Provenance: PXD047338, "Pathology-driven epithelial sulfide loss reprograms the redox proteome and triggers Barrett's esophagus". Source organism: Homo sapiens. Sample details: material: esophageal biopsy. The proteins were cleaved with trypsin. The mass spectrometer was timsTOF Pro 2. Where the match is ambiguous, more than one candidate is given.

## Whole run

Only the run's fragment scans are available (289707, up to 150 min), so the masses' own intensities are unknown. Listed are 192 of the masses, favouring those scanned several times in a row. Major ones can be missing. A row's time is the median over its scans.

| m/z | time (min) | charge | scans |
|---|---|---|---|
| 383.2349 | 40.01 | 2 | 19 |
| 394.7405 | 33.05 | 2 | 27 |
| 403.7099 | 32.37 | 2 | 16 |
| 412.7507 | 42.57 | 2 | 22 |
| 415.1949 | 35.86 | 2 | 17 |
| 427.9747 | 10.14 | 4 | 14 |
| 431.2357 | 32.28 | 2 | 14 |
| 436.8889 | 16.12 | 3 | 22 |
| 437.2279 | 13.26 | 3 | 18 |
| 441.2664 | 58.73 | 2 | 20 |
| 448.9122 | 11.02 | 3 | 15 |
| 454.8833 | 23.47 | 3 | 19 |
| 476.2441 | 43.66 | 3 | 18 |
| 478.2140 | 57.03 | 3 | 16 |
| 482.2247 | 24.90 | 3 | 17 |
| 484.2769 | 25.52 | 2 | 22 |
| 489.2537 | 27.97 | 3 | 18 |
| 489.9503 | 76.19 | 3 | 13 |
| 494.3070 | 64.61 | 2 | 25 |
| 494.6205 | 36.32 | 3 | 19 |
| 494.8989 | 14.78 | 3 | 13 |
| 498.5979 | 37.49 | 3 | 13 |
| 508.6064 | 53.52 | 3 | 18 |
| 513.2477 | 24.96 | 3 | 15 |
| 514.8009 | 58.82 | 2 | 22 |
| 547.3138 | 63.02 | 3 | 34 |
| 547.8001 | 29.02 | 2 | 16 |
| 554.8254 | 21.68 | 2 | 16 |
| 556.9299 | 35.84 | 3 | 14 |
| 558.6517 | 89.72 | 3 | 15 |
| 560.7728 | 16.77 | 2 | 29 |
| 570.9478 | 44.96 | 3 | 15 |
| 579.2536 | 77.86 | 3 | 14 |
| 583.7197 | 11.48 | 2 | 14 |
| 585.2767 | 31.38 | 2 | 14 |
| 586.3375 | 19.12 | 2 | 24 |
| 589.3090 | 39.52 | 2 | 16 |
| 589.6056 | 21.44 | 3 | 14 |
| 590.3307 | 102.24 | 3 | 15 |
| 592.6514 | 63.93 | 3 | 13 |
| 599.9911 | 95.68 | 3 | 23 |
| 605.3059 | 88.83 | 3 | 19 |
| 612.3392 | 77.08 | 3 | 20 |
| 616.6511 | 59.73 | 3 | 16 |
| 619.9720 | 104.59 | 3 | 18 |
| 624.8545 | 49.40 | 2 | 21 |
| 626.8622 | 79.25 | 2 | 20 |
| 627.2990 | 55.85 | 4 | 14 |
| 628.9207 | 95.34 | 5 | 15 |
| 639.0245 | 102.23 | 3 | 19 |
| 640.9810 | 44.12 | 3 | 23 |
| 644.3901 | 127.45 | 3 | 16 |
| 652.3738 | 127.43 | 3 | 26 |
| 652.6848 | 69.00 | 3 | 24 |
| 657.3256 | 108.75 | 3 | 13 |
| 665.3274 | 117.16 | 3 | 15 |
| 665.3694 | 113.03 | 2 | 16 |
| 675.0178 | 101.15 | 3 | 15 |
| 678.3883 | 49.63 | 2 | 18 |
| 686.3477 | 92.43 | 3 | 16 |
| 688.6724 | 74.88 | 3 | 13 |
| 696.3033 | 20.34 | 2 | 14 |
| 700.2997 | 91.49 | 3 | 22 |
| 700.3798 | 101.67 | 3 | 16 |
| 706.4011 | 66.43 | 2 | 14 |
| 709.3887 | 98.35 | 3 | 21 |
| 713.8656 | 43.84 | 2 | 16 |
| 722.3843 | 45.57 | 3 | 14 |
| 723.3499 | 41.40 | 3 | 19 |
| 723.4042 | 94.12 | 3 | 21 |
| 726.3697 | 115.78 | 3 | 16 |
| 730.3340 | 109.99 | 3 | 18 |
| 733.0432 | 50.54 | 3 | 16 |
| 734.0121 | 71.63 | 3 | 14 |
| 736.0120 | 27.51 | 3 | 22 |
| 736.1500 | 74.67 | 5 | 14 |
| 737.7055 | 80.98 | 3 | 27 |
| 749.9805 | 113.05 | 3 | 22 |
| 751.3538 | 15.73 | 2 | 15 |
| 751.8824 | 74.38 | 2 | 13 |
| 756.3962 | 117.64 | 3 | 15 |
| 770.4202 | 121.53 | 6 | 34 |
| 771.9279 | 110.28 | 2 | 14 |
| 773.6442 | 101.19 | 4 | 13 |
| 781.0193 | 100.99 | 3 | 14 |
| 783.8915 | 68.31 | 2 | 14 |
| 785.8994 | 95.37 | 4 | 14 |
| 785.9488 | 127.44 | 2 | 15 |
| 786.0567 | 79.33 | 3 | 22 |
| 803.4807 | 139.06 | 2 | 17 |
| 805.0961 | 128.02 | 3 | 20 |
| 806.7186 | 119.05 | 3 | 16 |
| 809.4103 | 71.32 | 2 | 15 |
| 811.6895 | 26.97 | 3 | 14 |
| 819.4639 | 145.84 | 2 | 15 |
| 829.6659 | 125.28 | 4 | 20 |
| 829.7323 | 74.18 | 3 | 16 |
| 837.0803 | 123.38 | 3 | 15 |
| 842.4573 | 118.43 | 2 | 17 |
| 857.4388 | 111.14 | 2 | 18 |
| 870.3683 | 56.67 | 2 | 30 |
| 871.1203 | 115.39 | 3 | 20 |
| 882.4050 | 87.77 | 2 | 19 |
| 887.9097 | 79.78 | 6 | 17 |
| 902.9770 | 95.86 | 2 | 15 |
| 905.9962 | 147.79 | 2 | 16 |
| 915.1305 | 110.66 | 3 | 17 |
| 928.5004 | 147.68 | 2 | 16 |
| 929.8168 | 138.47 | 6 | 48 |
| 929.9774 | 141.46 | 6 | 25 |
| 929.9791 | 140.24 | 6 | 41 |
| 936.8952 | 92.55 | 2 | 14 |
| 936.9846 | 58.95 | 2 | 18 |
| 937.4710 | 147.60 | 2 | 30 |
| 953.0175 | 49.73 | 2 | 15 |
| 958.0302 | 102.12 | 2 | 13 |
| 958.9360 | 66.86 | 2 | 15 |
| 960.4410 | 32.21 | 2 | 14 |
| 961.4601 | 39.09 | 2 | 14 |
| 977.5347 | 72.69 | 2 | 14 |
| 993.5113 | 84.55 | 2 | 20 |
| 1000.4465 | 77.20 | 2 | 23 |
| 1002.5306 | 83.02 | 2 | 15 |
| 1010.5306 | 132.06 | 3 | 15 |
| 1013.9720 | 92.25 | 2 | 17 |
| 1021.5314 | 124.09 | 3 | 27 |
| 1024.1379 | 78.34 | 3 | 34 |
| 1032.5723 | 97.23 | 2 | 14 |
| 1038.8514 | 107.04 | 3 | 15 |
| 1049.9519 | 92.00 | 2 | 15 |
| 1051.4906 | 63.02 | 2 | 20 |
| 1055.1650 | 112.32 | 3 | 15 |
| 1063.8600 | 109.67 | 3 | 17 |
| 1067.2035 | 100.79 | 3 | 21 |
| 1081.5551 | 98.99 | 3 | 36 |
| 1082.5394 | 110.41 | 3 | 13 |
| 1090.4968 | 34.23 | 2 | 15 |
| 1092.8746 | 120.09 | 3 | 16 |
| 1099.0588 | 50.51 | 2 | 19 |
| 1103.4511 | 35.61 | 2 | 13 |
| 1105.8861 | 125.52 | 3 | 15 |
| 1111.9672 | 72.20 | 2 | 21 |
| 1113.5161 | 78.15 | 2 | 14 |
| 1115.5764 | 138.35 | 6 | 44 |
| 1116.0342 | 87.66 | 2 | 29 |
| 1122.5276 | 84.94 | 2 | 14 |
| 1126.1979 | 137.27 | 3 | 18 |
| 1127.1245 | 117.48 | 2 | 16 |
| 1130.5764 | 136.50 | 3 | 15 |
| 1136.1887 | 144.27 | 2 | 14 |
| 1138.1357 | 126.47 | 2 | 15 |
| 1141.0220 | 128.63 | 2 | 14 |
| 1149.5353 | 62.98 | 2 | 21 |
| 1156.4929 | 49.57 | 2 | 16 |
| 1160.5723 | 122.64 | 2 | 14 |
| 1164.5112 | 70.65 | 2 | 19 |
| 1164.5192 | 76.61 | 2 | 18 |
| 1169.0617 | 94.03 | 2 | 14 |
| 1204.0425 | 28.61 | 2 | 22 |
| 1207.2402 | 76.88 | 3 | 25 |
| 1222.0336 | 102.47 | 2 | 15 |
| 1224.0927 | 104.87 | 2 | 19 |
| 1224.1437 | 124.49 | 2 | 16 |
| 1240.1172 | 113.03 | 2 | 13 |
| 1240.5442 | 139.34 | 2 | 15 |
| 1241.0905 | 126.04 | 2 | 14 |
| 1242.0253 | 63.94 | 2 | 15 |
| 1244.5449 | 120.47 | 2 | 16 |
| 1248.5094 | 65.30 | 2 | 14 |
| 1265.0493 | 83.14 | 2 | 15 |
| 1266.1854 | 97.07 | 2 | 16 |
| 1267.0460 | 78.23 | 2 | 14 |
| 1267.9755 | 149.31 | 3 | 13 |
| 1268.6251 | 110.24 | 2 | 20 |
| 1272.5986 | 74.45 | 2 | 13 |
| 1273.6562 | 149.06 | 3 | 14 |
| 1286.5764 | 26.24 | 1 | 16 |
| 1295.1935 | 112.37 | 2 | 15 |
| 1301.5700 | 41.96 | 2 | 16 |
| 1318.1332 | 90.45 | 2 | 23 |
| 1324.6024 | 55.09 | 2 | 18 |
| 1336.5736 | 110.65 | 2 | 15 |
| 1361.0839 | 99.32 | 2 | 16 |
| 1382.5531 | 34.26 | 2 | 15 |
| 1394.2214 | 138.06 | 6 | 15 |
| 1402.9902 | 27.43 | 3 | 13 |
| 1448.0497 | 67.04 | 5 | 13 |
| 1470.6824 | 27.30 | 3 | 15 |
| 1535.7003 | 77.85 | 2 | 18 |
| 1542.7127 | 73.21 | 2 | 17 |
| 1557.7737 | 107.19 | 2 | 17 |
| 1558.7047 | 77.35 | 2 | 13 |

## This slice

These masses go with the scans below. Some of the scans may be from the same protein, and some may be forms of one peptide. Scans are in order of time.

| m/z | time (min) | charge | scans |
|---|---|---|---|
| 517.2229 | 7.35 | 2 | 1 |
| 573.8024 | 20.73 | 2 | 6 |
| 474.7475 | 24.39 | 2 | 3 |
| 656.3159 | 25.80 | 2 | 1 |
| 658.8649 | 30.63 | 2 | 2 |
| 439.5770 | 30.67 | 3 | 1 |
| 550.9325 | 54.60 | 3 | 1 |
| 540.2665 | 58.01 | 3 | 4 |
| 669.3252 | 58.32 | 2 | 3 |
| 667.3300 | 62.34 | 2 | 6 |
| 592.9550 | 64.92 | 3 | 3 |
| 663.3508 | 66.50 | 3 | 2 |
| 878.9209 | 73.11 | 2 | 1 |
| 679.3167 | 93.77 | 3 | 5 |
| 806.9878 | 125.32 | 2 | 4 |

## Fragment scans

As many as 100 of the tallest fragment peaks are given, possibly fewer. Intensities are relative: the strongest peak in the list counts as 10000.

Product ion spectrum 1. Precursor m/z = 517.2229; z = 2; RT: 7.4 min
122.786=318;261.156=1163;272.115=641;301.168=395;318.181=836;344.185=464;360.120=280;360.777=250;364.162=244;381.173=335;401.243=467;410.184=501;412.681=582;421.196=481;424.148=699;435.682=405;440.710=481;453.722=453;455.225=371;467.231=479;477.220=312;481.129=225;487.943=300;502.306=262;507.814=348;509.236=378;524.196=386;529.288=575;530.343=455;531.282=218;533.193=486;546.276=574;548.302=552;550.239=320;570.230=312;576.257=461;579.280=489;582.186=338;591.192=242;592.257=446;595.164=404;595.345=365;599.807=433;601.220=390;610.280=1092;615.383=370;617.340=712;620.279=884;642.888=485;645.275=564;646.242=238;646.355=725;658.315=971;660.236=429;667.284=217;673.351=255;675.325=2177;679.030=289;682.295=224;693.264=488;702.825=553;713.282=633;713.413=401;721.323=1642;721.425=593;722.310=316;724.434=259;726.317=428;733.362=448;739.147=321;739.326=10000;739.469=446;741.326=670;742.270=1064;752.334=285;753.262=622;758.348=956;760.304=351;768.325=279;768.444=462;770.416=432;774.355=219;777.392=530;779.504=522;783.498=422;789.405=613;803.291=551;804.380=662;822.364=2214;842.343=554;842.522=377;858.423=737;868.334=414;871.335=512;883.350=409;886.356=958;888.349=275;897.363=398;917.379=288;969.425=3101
Candidates, best first:
1. FM[Oxidation]ETTM[Oxidation]NK (0.90)
Fragment matches: y2 at 261.156 | b3 at 424.148 | y4 at 509.236 | y5 at 610.280 | y6-CH4SO at 675.325 | y6-H2O at 721.323 | y6-NH3 at 722.310 | y6 at 739.326 | y7-CH4SO at 822.364 | y7-H2O at 868.334 | y7 at 886.356

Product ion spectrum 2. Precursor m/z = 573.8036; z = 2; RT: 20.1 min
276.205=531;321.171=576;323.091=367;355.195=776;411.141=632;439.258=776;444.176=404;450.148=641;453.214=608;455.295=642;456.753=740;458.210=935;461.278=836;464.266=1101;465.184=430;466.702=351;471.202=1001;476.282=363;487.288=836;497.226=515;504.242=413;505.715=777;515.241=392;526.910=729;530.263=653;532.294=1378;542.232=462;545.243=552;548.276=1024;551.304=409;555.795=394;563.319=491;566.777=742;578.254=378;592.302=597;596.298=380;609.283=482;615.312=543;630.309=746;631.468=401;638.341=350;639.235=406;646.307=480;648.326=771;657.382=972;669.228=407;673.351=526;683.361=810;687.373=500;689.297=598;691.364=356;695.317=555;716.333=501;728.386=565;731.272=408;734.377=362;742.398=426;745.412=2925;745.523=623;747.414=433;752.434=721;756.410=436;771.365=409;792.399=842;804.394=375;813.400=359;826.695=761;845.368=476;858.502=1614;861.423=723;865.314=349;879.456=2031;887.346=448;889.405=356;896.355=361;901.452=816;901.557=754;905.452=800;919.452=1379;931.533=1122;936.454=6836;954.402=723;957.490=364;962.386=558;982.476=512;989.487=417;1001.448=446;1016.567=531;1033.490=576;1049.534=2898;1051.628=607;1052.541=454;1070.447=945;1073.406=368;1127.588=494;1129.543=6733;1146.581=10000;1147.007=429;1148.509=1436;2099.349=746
Candidates, best first:
1. PLGSTVQSETK (0.99)
Fragment matches: b4 at 355.195 | y5 at 592.302 | y6-H2O at 673.351 | b7 at 683.361 | y6 at 691.364 | y7 at 792.399 | y8-H2O at 861.423 | y8 at 879.456 | y9-NH3 at 919.452 | y9 at 936.454 | b10-H2O at 982.476 | y10 at 1049.534

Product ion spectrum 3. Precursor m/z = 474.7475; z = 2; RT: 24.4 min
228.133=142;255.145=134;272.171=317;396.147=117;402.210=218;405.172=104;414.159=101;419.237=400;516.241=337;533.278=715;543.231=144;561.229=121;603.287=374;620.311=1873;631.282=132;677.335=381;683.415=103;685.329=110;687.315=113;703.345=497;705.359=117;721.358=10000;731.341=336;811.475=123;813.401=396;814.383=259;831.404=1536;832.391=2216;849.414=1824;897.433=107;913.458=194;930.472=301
Candidates, best first:
1. VQTSNFPR (0.99)
Fragment matches: b2 at 228.133 | y2-NH3 at 255.145 | y2 at 272.171 | y3-NH3 at 402.210 | y3 at 419.237 | y4 at 533.278 | y5-NH3 at 603.287 | y5 at 620.311 | y6-H2O at 703.345 | y6 at 721.358 | y7-H2O at 831.404 | y7-NH3 at 832.391 | y7 at 849.414

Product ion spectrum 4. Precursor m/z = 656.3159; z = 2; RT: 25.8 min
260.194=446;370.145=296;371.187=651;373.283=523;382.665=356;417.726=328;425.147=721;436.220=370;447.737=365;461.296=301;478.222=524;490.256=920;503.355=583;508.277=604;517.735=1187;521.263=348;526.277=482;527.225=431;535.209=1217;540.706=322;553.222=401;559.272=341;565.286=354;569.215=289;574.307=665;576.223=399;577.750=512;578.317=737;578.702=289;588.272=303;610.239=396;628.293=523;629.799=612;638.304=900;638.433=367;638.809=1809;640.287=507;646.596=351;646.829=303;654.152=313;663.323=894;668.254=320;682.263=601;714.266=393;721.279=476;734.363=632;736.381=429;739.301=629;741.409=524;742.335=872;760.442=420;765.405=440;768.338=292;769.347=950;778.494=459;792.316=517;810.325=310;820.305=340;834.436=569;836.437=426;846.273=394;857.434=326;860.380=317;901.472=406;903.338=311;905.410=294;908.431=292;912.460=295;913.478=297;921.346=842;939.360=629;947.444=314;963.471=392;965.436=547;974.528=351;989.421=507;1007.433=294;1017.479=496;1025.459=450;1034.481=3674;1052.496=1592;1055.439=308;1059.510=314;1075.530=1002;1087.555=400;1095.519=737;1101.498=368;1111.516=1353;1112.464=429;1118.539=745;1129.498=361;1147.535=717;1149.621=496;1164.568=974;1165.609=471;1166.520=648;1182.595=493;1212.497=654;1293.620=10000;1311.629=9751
Candidates, best first:
1. EAAEKEQELLK + an aluminium ion in place of three protons (+23.958 Da) (site open) (0.40)
Fragment matches: y2 at 260.194 | y3 at 373.283 | b5-H2O at 535.209 | b5 at 553.222 | b6 at 682.263 | y6-H2O at 741.409 | b7-H2O at 792.316 | b7 at 810.325 | b8-H2O at 921.346 | b8 at 939.360 | b10-H2O at 1147.535 | y10-H2O at 1164.568 | y10 at 1182.595

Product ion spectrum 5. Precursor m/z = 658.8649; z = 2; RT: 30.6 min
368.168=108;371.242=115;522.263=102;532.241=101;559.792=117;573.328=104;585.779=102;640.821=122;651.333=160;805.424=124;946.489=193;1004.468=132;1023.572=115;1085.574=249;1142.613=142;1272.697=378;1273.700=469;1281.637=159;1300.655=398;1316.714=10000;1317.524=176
Candidates, best first:
1. TLREGITVTGNR (0.60)
Fragment matches: b3 at 371.242 | y9 at 946.489 | y10-NH3 at 1085.574 | b11 at 1142.613

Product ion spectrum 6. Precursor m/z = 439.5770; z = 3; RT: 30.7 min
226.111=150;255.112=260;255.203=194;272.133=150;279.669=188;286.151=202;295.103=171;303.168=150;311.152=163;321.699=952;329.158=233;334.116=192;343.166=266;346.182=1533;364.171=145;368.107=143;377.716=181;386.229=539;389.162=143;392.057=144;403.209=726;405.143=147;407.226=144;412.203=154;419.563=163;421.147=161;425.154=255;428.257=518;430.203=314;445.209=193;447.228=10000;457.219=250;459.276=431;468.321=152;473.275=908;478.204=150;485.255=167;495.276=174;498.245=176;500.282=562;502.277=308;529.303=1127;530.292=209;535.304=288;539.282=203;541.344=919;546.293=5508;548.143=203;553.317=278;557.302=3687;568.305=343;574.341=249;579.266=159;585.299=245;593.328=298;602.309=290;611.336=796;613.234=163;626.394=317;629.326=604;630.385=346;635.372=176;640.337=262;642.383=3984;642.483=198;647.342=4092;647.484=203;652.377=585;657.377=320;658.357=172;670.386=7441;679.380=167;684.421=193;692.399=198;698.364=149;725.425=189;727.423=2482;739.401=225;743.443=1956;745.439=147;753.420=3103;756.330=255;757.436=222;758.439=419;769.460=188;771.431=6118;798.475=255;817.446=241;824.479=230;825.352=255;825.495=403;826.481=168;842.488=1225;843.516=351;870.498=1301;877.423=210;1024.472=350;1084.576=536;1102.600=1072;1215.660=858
Candidates, best first:
1. TLREGITVTGNR (0.99)
Fragment matches: y2-NH3 at 272.133 | internal RE at 286.151 | y3-NH3 at 329.158 | y3 at 346.182 | y4-NH3 at 430.203 | y4 at 447.228 | b4 at 500.282 | a5 at 529.303 | b5-H2O at 539.282 | y5 at 546.293 | b5 at 557.302 | y6-H2O at 629.326 | y6 at 647.342 | b6-H2O at 652.377 | b6 at 670.386 | b7-H2O at 753.420 | b7 at 771.431 | y8 at 817.446 | b8 at 870.498 | y10-H2O at 1084.576 | y10 at 1102.600 | y11 at 1215.660

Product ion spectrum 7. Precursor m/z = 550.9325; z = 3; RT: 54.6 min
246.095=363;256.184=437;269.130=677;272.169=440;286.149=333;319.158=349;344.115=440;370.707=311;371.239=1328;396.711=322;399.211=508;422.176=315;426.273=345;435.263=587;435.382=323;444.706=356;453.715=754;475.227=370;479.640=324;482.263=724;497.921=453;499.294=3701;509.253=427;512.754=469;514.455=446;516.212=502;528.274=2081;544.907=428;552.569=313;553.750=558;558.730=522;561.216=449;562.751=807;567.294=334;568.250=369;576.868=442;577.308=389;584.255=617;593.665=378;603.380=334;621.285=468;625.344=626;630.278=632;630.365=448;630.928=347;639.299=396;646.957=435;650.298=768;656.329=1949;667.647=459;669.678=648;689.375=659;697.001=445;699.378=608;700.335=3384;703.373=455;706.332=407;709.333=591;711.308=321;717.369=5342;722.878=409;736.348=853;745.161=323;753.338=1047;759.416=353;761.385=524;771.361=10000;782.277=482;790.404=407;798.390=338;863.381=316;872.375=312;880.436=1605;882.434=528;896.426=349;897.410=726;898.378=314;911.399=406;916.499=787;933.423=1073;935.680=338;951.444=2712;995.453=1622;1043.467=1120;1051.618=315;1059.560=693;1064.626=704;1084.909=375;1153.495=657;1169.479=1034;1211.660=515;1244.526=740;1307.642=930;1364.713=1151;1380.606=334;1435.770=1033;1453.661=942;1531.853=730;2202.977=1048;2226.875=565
Candidates, best first:
1. ERIEQDYW[Dioxidation]QVPR (0.90)
Fragment matches: y2 at 272.169 | b2 at 286.149 | y3 at 371.239 | y4-NH3 at 482.263 | y4 at 499.294 | b4 at 528.274 | y8-NH3++ at 553.750 | b5-NH3 at 639.299 | b5 at 656.329 | y5-NH3 at 700.335 | y5 at 717.369 | b6-H2O at 753.338 | y11++ at 761.385 | b6 at 771.361 | y6 at 880.436 | y7 at 995.453

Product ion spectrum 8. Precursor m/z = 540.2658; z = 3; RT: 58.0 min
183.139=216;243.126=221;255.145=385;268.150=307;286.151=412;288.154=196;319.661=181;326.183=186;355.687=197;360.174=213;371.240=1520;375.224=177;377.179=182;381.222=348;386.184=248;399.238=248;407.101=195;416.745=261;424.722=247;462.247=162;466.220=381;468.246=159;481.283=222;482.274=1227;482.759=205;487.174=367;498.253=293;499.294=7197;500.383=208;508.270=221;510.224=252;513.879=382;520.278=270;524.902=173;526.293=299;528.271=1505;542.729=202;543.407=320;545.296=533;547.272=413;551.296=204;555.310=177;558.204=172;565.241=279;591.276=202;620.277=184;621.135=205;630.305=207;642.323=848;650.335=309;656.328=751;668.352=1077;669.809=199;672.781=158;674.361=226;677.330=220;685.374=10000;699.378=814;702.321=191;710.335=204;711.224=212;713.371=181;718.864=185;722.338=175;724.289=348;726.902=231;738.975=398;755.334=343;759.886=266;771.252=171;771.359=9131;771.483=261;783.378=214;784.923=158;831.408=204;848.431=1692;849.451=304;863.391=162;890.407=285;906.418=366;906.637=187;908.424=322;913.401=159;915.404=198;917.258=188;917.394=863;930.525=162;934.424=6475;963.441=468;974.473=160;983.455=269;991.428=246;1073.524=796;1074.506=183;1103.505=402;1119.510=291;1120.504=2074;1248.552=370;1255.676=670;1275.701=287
Relative to scan 7, the neutral mass is about 32.00 Da lighter. Recurring here: scan 7's b2, b4, b5, b6, y3 and y4. Shifted by that mass: scan 7's y5 to 685.374, y6 to 848.431.
Candidates, best first:
1. ERIEQDYWQVPR (0.98)
Fragment matches: y2-NH3 at 255.145 | b2 at 286.151 | b5-H2O++ at 319.661 | y3 at 371.240 | b6-H2O++ at 377.179 | b3-H2O at 381.222 | b6++ at 386.184 | b3 at 399.238 | y6++ at 424.722 | y4-H2O at 481.283 | y4-NH3 at 482.274 | y4 at 499.294 | b4 at 528.271 | b5 at 656.328 | y5-NH3 at 668.352 | y5 at 685.374 | b6 at 771.359 | y6-NH3 at 831.408 | y6 at 848.431 | b7-NH3 at 917.394 | b7 at 934.424 | y8-H2O at 1073.524 | y8-NH3 at 1074.506 | b8 at 1120.504 | b9 at 1248.552

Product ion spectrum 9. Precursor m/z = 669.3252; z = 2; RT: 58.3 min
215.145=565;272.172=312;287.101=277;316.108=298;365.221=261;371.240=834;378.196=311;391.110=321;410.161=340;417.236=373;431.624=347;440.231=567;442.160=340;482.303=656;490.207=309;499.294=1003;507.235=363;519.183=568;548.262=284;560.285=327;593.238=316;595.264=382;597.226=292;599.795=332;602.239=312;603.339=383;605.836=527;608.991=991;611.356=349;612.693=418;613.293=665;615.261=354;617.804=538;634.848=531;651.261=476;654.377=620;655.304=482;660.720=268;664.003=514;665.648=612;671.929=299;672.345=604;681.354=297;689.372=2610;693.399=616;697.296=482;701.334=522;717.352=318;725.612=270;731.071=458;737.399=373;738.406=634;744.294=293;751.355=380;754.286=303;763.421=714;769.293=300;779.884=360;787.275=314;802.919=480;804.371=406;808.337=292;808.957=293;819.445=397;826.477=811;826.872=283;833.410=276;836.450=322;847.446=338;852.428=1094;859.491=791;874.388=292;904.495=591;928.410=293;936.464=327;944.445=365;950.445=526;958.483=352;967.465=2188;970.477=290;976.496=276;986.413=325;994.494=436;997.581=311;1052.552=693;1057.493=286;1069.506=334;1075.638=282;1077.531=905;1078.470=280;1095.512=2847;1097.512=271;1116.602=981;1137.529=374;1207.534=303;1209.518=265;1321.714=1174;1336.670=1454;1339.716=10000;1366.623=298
Relative to scan 7, this peptide measures about 313.14 Da lighter. The peaks in common include scan 7's y2, y3 and y4.
Candidates, best first:
1. IEQDYW[Trp->Kynurenin]QVPR (0.90)
Fragment matches: y2 at 272.172 | y3 at 371.240 | y4 at 499.294 | y8++ at 548.262 | internal QDYW[Trp->Kynurenin] at 597.226 | y5-NH3 at 672.345 | y5 at 689.372 | y6 at 852.428 | y7-NH3 at 950.445 | y7 at 967.465 | y8-H2O at 1077.531 | y8 at 1095.512 | y9-NH3 at 1207.534

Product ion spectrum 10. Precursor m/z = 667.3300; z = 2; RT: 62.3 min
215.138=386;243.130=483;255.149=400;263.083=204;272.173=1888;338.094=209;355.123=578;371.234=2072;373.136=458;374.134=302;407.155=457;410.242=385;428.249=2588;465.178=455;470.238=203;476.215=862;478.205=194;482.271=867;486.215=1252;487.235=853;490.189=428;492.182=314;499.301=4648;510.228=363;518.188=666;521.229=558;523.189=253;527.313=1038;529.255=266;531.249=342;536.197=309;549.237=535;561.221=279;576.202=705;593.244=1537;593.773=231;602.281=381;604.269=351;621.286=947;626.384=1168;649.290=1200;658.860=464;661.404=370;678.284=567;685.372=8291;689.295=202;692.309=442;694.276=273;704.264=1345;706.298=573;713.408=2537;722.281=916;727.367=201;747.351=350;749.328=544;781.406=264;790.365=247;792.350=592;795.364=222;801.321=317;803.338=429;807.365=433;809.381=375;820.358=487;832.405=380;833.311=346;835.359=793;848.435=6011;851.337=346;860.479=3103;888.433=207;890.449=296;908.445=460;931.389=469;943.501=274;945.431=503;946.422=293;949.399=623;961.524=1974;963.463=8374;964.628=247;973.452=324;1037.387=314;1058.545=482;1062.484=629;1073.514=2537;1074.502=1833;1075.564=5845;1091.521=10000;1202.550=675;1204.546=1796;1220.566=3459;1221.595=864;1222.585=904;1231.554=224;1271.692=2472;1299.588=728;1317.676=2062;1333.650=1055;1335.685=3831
Compared with scan 9, the neutral mass is about 3.99 Da lighter. Recurring here: that scan's y2, y3 and y4. Moved by the same mass: scan 9's y5 to 685.372, y6 to 848.435, y7 to 963.463, y8 to 1091.521.
Candidates, best first:
1. IEQDYWQVPR (0.99)
Fragment matches: a2 at 215.138 | b2 at 243.130 | y2-NH3 at 255.149 | y2 at 272.173 | internal EQD-H2O at 355.123 | y3 at 371.234 | internal EQD at 373.136 | internal QDY at 407.155 | internal DYW at 465.178 | internal YWQ at 478.205 | y4-NH3 at 482.271 | b4 at 486.215 | y4 at 499.301 | internal EQDY at 536.197 | y9-NH3++ at 602.281 | a5 at 621.286 | b5 at 649.290 | y5 at 685.372 | a6 at 807.365 | b6 at 835.359 | y6 at 848.435 | y7-NH3 at 946.422 | y7 at 963.463 | b8 at 1062.484 | y8-H2O at 1073.514 | y8-NH3 at 1074.502 | y8 at 1091.521 | y9-H2O at 1202.550 | y9 at 1220.566 | precursor at 1333.650

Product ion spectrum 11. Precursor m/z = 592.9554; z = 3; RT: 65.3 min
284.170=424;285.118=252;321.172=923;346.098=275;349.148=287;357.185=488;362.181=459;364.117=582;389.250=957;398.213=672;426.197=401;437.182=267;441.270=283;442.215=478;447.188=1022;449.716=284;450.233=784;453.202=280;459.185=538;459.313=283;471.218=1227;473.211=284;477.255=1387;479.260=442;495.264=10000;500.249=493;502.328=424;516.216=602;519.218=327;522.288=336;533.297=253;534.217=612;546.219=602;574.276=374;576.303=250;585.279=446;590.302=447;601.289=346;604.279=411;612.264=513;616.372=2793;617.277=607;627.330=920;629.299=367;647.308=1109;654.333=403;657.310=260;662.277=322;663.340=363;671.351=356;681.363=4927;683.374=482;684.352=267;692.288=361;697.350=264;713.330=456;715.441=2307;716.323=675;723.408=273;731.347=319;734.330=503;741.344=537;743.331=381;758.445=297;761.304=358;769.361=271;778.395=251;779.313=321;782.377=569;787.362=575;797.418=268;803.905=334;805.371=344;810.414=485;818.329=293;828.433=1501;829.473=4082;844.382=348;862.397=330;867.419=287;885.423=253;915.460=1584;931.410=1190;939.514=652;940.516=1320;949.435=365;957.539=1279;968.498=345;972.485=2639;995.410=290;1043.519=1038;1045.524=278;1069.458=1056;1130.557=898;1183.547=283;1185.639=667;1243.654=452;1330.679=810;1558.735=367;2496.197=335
Candidates, best first:
1. GLM[Oxidation]ESISAGSFSVPGGHK (0.99)
Fragment matches: y2 at 284.170 | internal M[Oxidation]ES at 364.117 | y4 at 398.213 | b4 at 447.188 | y9-NH3++ at 449.716 | y5 at 495.264 | b5-H2O at 516.216 | b5 at 534.217 | b6-H2O at 629.299 | b6 at 647.308 | y7 at 681.363 | b7-H2O at 716.323 | b7 at 734.330 | b8-H2O at 787.362 | b8 at 805.371 | y8-H2O at 810.414 | y8 at 828.433 | b9-H2O at 844.382 | b9 at 862.397 | b10-CH4SO at 885.423 | y9 at 915.460 | b10-H2O at 931.410 | b10 at 949.435 | y10 at 972.485 | y11 at 1043.519 | y12 at 1130.557 | b12 at 1183.547 | y13 at 1243.654 | y14 at 1330.679
Another precursor seems to contribute: DLQNVNITLR/2 at m/z 593.33, with y3 at 389.250 | b4 at 471.218 | y5 at 616.372 | y6 at 715.441 | y8 at 957.539

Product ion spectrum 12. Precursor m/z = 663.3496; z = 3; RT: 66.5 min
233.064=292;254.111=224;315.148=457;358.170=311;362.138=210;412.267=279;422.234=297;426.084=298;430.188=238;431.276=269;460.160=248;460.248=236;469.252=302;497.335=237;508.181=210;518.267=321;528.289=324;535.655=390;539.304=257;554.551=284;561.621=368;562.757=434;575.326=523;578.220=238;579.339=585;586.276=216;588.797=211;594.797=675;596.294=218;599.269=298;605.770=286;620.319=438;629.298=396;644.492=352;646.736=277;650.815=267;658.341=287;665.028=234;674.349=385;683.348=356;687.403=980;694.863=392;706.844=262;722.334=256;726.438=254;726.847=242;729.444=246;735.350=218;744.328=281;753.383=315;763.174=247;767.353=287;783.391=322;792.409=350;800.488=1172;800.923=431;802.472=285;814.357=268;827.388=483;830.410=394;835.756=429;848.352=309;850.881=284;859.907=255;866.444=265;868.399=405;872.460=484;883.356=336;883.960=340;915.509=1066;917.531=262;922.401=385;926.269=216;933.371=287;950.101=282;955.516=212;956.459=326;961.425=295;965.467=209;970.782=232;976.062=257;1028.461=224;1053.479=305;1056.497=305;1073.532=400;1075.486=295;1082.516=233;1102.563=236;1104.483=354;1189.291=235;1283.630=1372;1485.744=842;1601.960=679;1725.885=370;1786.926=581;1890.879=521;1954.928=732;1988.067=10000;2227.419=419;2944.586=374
Candidates, best first:
1. VFDRPTNDKDLLANIEK (0.80)
Fragment matches: b4 at 518.267 | b10-NH3++ at 586.276 | b10++ at 594.797 | y6 at 687.403 | y7 at 800.488 | b7 at 830.410 | y8 at 915.509 | b9-NH3 at 1056.497 | b9 at 1073.532 | b11-H2O at 1283.630 | b13 at 1485.744

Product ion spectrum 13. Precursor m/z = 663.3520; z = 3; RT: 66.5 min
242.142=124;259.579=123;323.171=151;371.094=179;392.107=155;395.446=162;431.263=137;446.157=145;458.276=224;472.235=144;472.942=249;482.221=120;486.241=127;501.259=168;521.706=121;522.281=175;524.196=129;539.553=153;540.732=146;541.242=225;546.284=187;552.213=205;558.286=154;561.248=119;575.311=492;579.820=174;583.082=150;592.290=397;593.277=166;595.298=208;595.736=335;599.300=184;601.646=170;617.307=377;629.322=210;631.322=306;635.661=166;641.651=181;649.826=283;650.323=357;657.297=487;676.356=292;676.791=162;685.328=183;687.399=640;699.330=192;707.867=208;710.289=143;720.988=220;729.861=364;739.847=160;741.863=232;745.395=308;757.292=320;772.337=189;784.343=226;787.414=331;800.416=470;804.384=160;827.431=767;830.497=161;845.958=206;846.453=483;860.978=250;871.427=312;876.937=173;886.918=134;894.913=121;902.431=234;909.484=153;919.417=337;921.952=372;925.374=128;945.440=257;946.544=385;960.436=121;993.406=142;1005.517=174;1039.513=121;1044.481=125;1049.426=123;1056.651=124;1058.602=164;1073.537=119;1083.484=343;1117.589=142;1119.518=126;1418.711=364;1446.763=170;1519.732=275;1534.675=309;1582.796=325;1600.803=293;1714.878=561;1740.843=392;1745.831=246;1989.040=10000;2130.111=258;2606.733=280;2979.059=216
Candidates, best first:
1. VFDRPTNDKDLLANIEK (0.70)
Fragment matches: y10++ at 579.820 | y6 at 687.399 | b12++ at 707.867 | b14++ at 800.416 | b8 at 945.440 | b9 at 1073.537 | b14-NH3 at 1582.796

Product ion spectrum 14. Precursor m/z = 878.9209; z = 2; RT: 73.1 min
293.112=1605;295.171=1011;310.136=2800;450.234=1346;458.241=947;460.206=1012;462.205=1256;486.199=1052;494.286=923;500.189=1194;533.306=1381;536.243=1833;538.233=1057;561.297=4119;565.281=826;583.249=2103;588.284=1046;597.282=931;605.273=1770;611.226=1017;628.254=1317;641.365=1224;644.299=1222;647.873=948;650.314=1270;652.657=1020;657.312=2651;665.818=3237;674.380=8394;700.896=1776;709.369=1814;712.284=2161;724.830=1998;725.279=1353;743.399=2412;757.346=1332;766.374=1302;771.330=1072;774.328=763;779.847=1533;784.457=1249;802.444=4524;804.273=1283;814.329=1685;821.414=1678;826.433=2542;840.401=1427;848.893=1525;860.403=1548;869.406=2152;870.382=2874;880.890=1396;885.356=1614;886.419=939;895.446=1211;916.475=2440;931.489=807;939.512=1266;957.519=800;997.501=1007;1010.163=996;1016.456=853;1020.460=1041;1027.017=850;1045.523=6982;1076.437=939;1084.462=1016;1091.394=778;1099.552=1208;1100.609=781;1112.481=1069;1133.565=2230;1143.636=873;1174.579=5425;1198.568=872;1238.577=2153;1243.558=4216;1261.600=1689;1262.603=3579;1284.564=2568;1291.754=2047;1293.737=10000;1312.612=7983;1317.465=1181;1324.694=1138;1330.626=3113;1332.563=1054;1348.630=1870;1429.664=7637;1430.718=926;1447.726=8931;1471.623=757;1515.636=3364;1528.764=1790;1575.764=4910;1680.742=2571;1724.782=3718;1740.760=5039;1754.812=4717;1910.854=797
Candidates, best first:
1. KGDFLLQNEESSVQY (0.99)
Fragment matches: y2-NH3 at 293.112 | y2 at 310.136 | b8-NH3++ at 450.234 | a5 at 533.306 | b5 at 561.297 | b12-H2O++ at 665.818 | b6 at 674.380 | b7 at 802.444 | b8 at 916.475 | b9 at 1045.523 | b10 at 1174.579 | b11 at 1261.600 | b12-H2O at 1330.626 | b12 at 1348.630 | b13-H2O at 1429.664 | b13 at 1447.726 | b14 at 1575.764

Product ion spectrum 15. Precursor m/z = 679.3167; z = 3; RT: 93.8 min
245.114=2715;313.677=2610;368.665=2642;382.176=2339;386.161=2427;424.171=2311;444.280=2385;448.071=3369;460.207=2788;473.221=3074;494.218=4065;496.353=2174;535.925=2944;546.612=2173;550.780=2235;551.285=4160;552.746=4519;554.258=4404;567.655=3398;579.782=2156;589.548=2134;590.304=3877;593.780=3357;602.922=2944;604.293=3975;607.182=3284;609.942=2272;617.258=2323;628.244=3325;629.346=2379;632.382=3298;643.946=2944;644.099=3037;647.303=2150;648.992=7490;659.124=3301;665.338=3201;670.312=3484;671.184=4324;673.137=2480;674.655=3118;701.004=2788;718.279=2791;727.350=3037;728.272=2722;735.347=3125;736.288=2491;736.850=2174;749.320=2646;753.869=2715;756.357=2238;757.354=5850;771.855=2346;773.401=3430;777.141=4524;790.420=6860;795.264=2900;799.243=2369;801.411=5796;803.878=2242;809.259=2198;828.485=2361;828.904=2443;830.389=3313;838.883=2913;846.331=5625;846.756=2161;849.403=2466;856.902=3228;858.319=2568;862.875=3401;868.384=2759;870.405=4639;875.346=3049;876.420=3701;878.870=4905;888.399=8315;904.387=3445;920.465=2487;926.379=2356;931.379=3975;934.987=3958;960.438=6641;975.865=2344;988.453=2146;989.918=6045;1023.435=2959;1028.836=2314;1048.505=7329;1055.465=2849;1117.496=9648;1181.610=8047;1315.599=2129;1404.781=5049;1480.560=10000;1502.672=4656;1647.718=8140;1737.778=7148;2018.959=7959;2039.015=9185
Candidates, best first:
1. FLESQM[Oxidation]VIEESILQSDK, carrying an aluminium ion in place of three protons (+23.958 Da) at an undetermined site (0.40)
Fragment matches: y2-NH3 at 245.114 | a3 at 386.161 | y4-NH3 at 460.207 | y5 at 590.304 | y7-NH3 at 773.401 | y7 at 790.420 | b7-NH3 at 858.319 | b7 at 875.346 | y15++ at 888.399 | a8 at 960.438 | b8 at 988.453 | y9 at 1048.505 | b9 at 1117.496

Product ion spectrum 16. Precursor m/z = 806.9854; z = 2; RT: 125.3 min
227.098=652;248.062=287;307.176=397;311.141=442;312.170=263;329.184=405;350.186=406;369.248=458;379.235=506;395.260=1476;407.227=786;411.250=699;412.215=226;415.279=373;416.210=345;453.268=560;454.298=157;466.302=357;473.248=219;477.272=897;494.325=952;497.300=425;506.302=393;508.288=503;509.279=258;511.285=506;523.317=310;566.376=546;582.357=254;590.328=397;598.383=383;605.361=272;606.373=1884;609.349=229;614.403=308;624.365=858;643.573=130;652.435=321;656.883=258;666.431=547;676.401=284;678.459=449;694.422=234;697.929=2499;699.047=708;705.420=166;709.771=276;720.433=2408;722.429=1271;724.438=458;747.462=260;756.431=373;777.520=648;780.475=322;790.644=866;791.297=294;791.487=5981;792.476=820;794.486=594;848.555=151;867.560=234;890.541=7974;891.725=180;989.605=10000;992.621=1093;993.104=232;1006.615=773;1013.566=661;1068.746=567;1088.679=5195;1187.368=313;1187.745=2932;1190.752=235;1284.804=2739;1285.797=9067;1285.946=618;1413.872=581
Candidates, best first:
1. ISQPVVVVAIVGLYR (0.99)
Fragment matches: b3 at 329.184 | internal VVVA at 369.248 | internal PVVV at 395.260 | internal SQPV at 412.215 | y4 at 508.288 | y5-NH3 at 590.328 | b6-H2O at 606.373 | b6 at 624.365 | b7-H2O at 705.420 | y6 at 720.433 | y7 at 791.487 | y8 at 890.541 | y9 at 989.605 | b10 at 1006.615 | y10 at 1088.679 | y11 at 1187.745 | y12 at 1284.804

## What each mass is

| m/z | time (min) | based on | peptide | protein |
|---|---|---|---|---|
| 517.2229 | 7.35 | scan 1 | FM[Oxidation]ETTM[Oxidation]NK | GBP6 |
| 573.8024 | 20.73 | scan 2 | PLGSTVQSETK | GBP6 (or a close relative) |
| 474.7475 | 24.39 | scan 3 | VQTSNFPR | GBP6 |
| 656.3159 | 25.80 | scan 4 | EAAEKEQELLK with an aluminium ion in place of three protons (+23.958 Da) (unlocalised) (only a guess) | GBP6, if the peptide is right |
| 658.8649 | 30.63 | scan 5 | TLREGITVTGNR (uncertain) | GBP6, if the peptide is right |
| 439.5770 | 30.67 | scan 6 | TLREGITVTGNR | GBP6 |
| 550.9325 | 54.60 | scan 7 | ERIEQDYW[Dioxidation]QVPR | GBP6 |
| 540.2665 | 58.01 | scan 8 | ERIEQDYWQVPR | GBP6 |
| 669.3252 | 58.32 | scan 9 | IEQDYW[Trp->Kynurenin]QVPR | GBP6 |
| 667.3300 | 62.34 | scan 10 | IEQDYWQVPR | GBP6 |
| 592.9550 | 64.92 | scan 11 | GLM[Oxidation]ESISAGSFSVPGGHK | GBP6 |
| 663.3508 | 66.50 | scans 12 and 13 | VFDRPTNDKDLLANIEK (uncertain) | GBP6, if the peptide is right |
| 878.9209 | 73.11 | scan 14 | KGDFLLQNEESSVQY | GBP6 |
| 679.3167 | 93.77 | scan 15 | FLESQM[Oxidation]VIEESILQSDK with an aluminium ion in place of three protons (+23.958 Da); the site is not settled (only a guess) | GBP6, if the peptide is right |
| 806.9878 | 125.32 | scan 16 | ISQPVVVVAIVGLYR | GBP6 (or a close relative) |

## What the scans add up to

- Scans 1, 2, 3, 6, 7, 8, 9, 10, 11, 14 and 16: 9 peptides of Guanylate-binding protein 6 (GBP6, Q6ZN66). These scans cover residues 34-48, 66-76, 214-221, 280-291, 383-405, 416-433 and 440-451 of its 633 residues. 2 of the peptides could also come from a close relative. Scans 4, 5, 12, 13 and 15 may belong here too.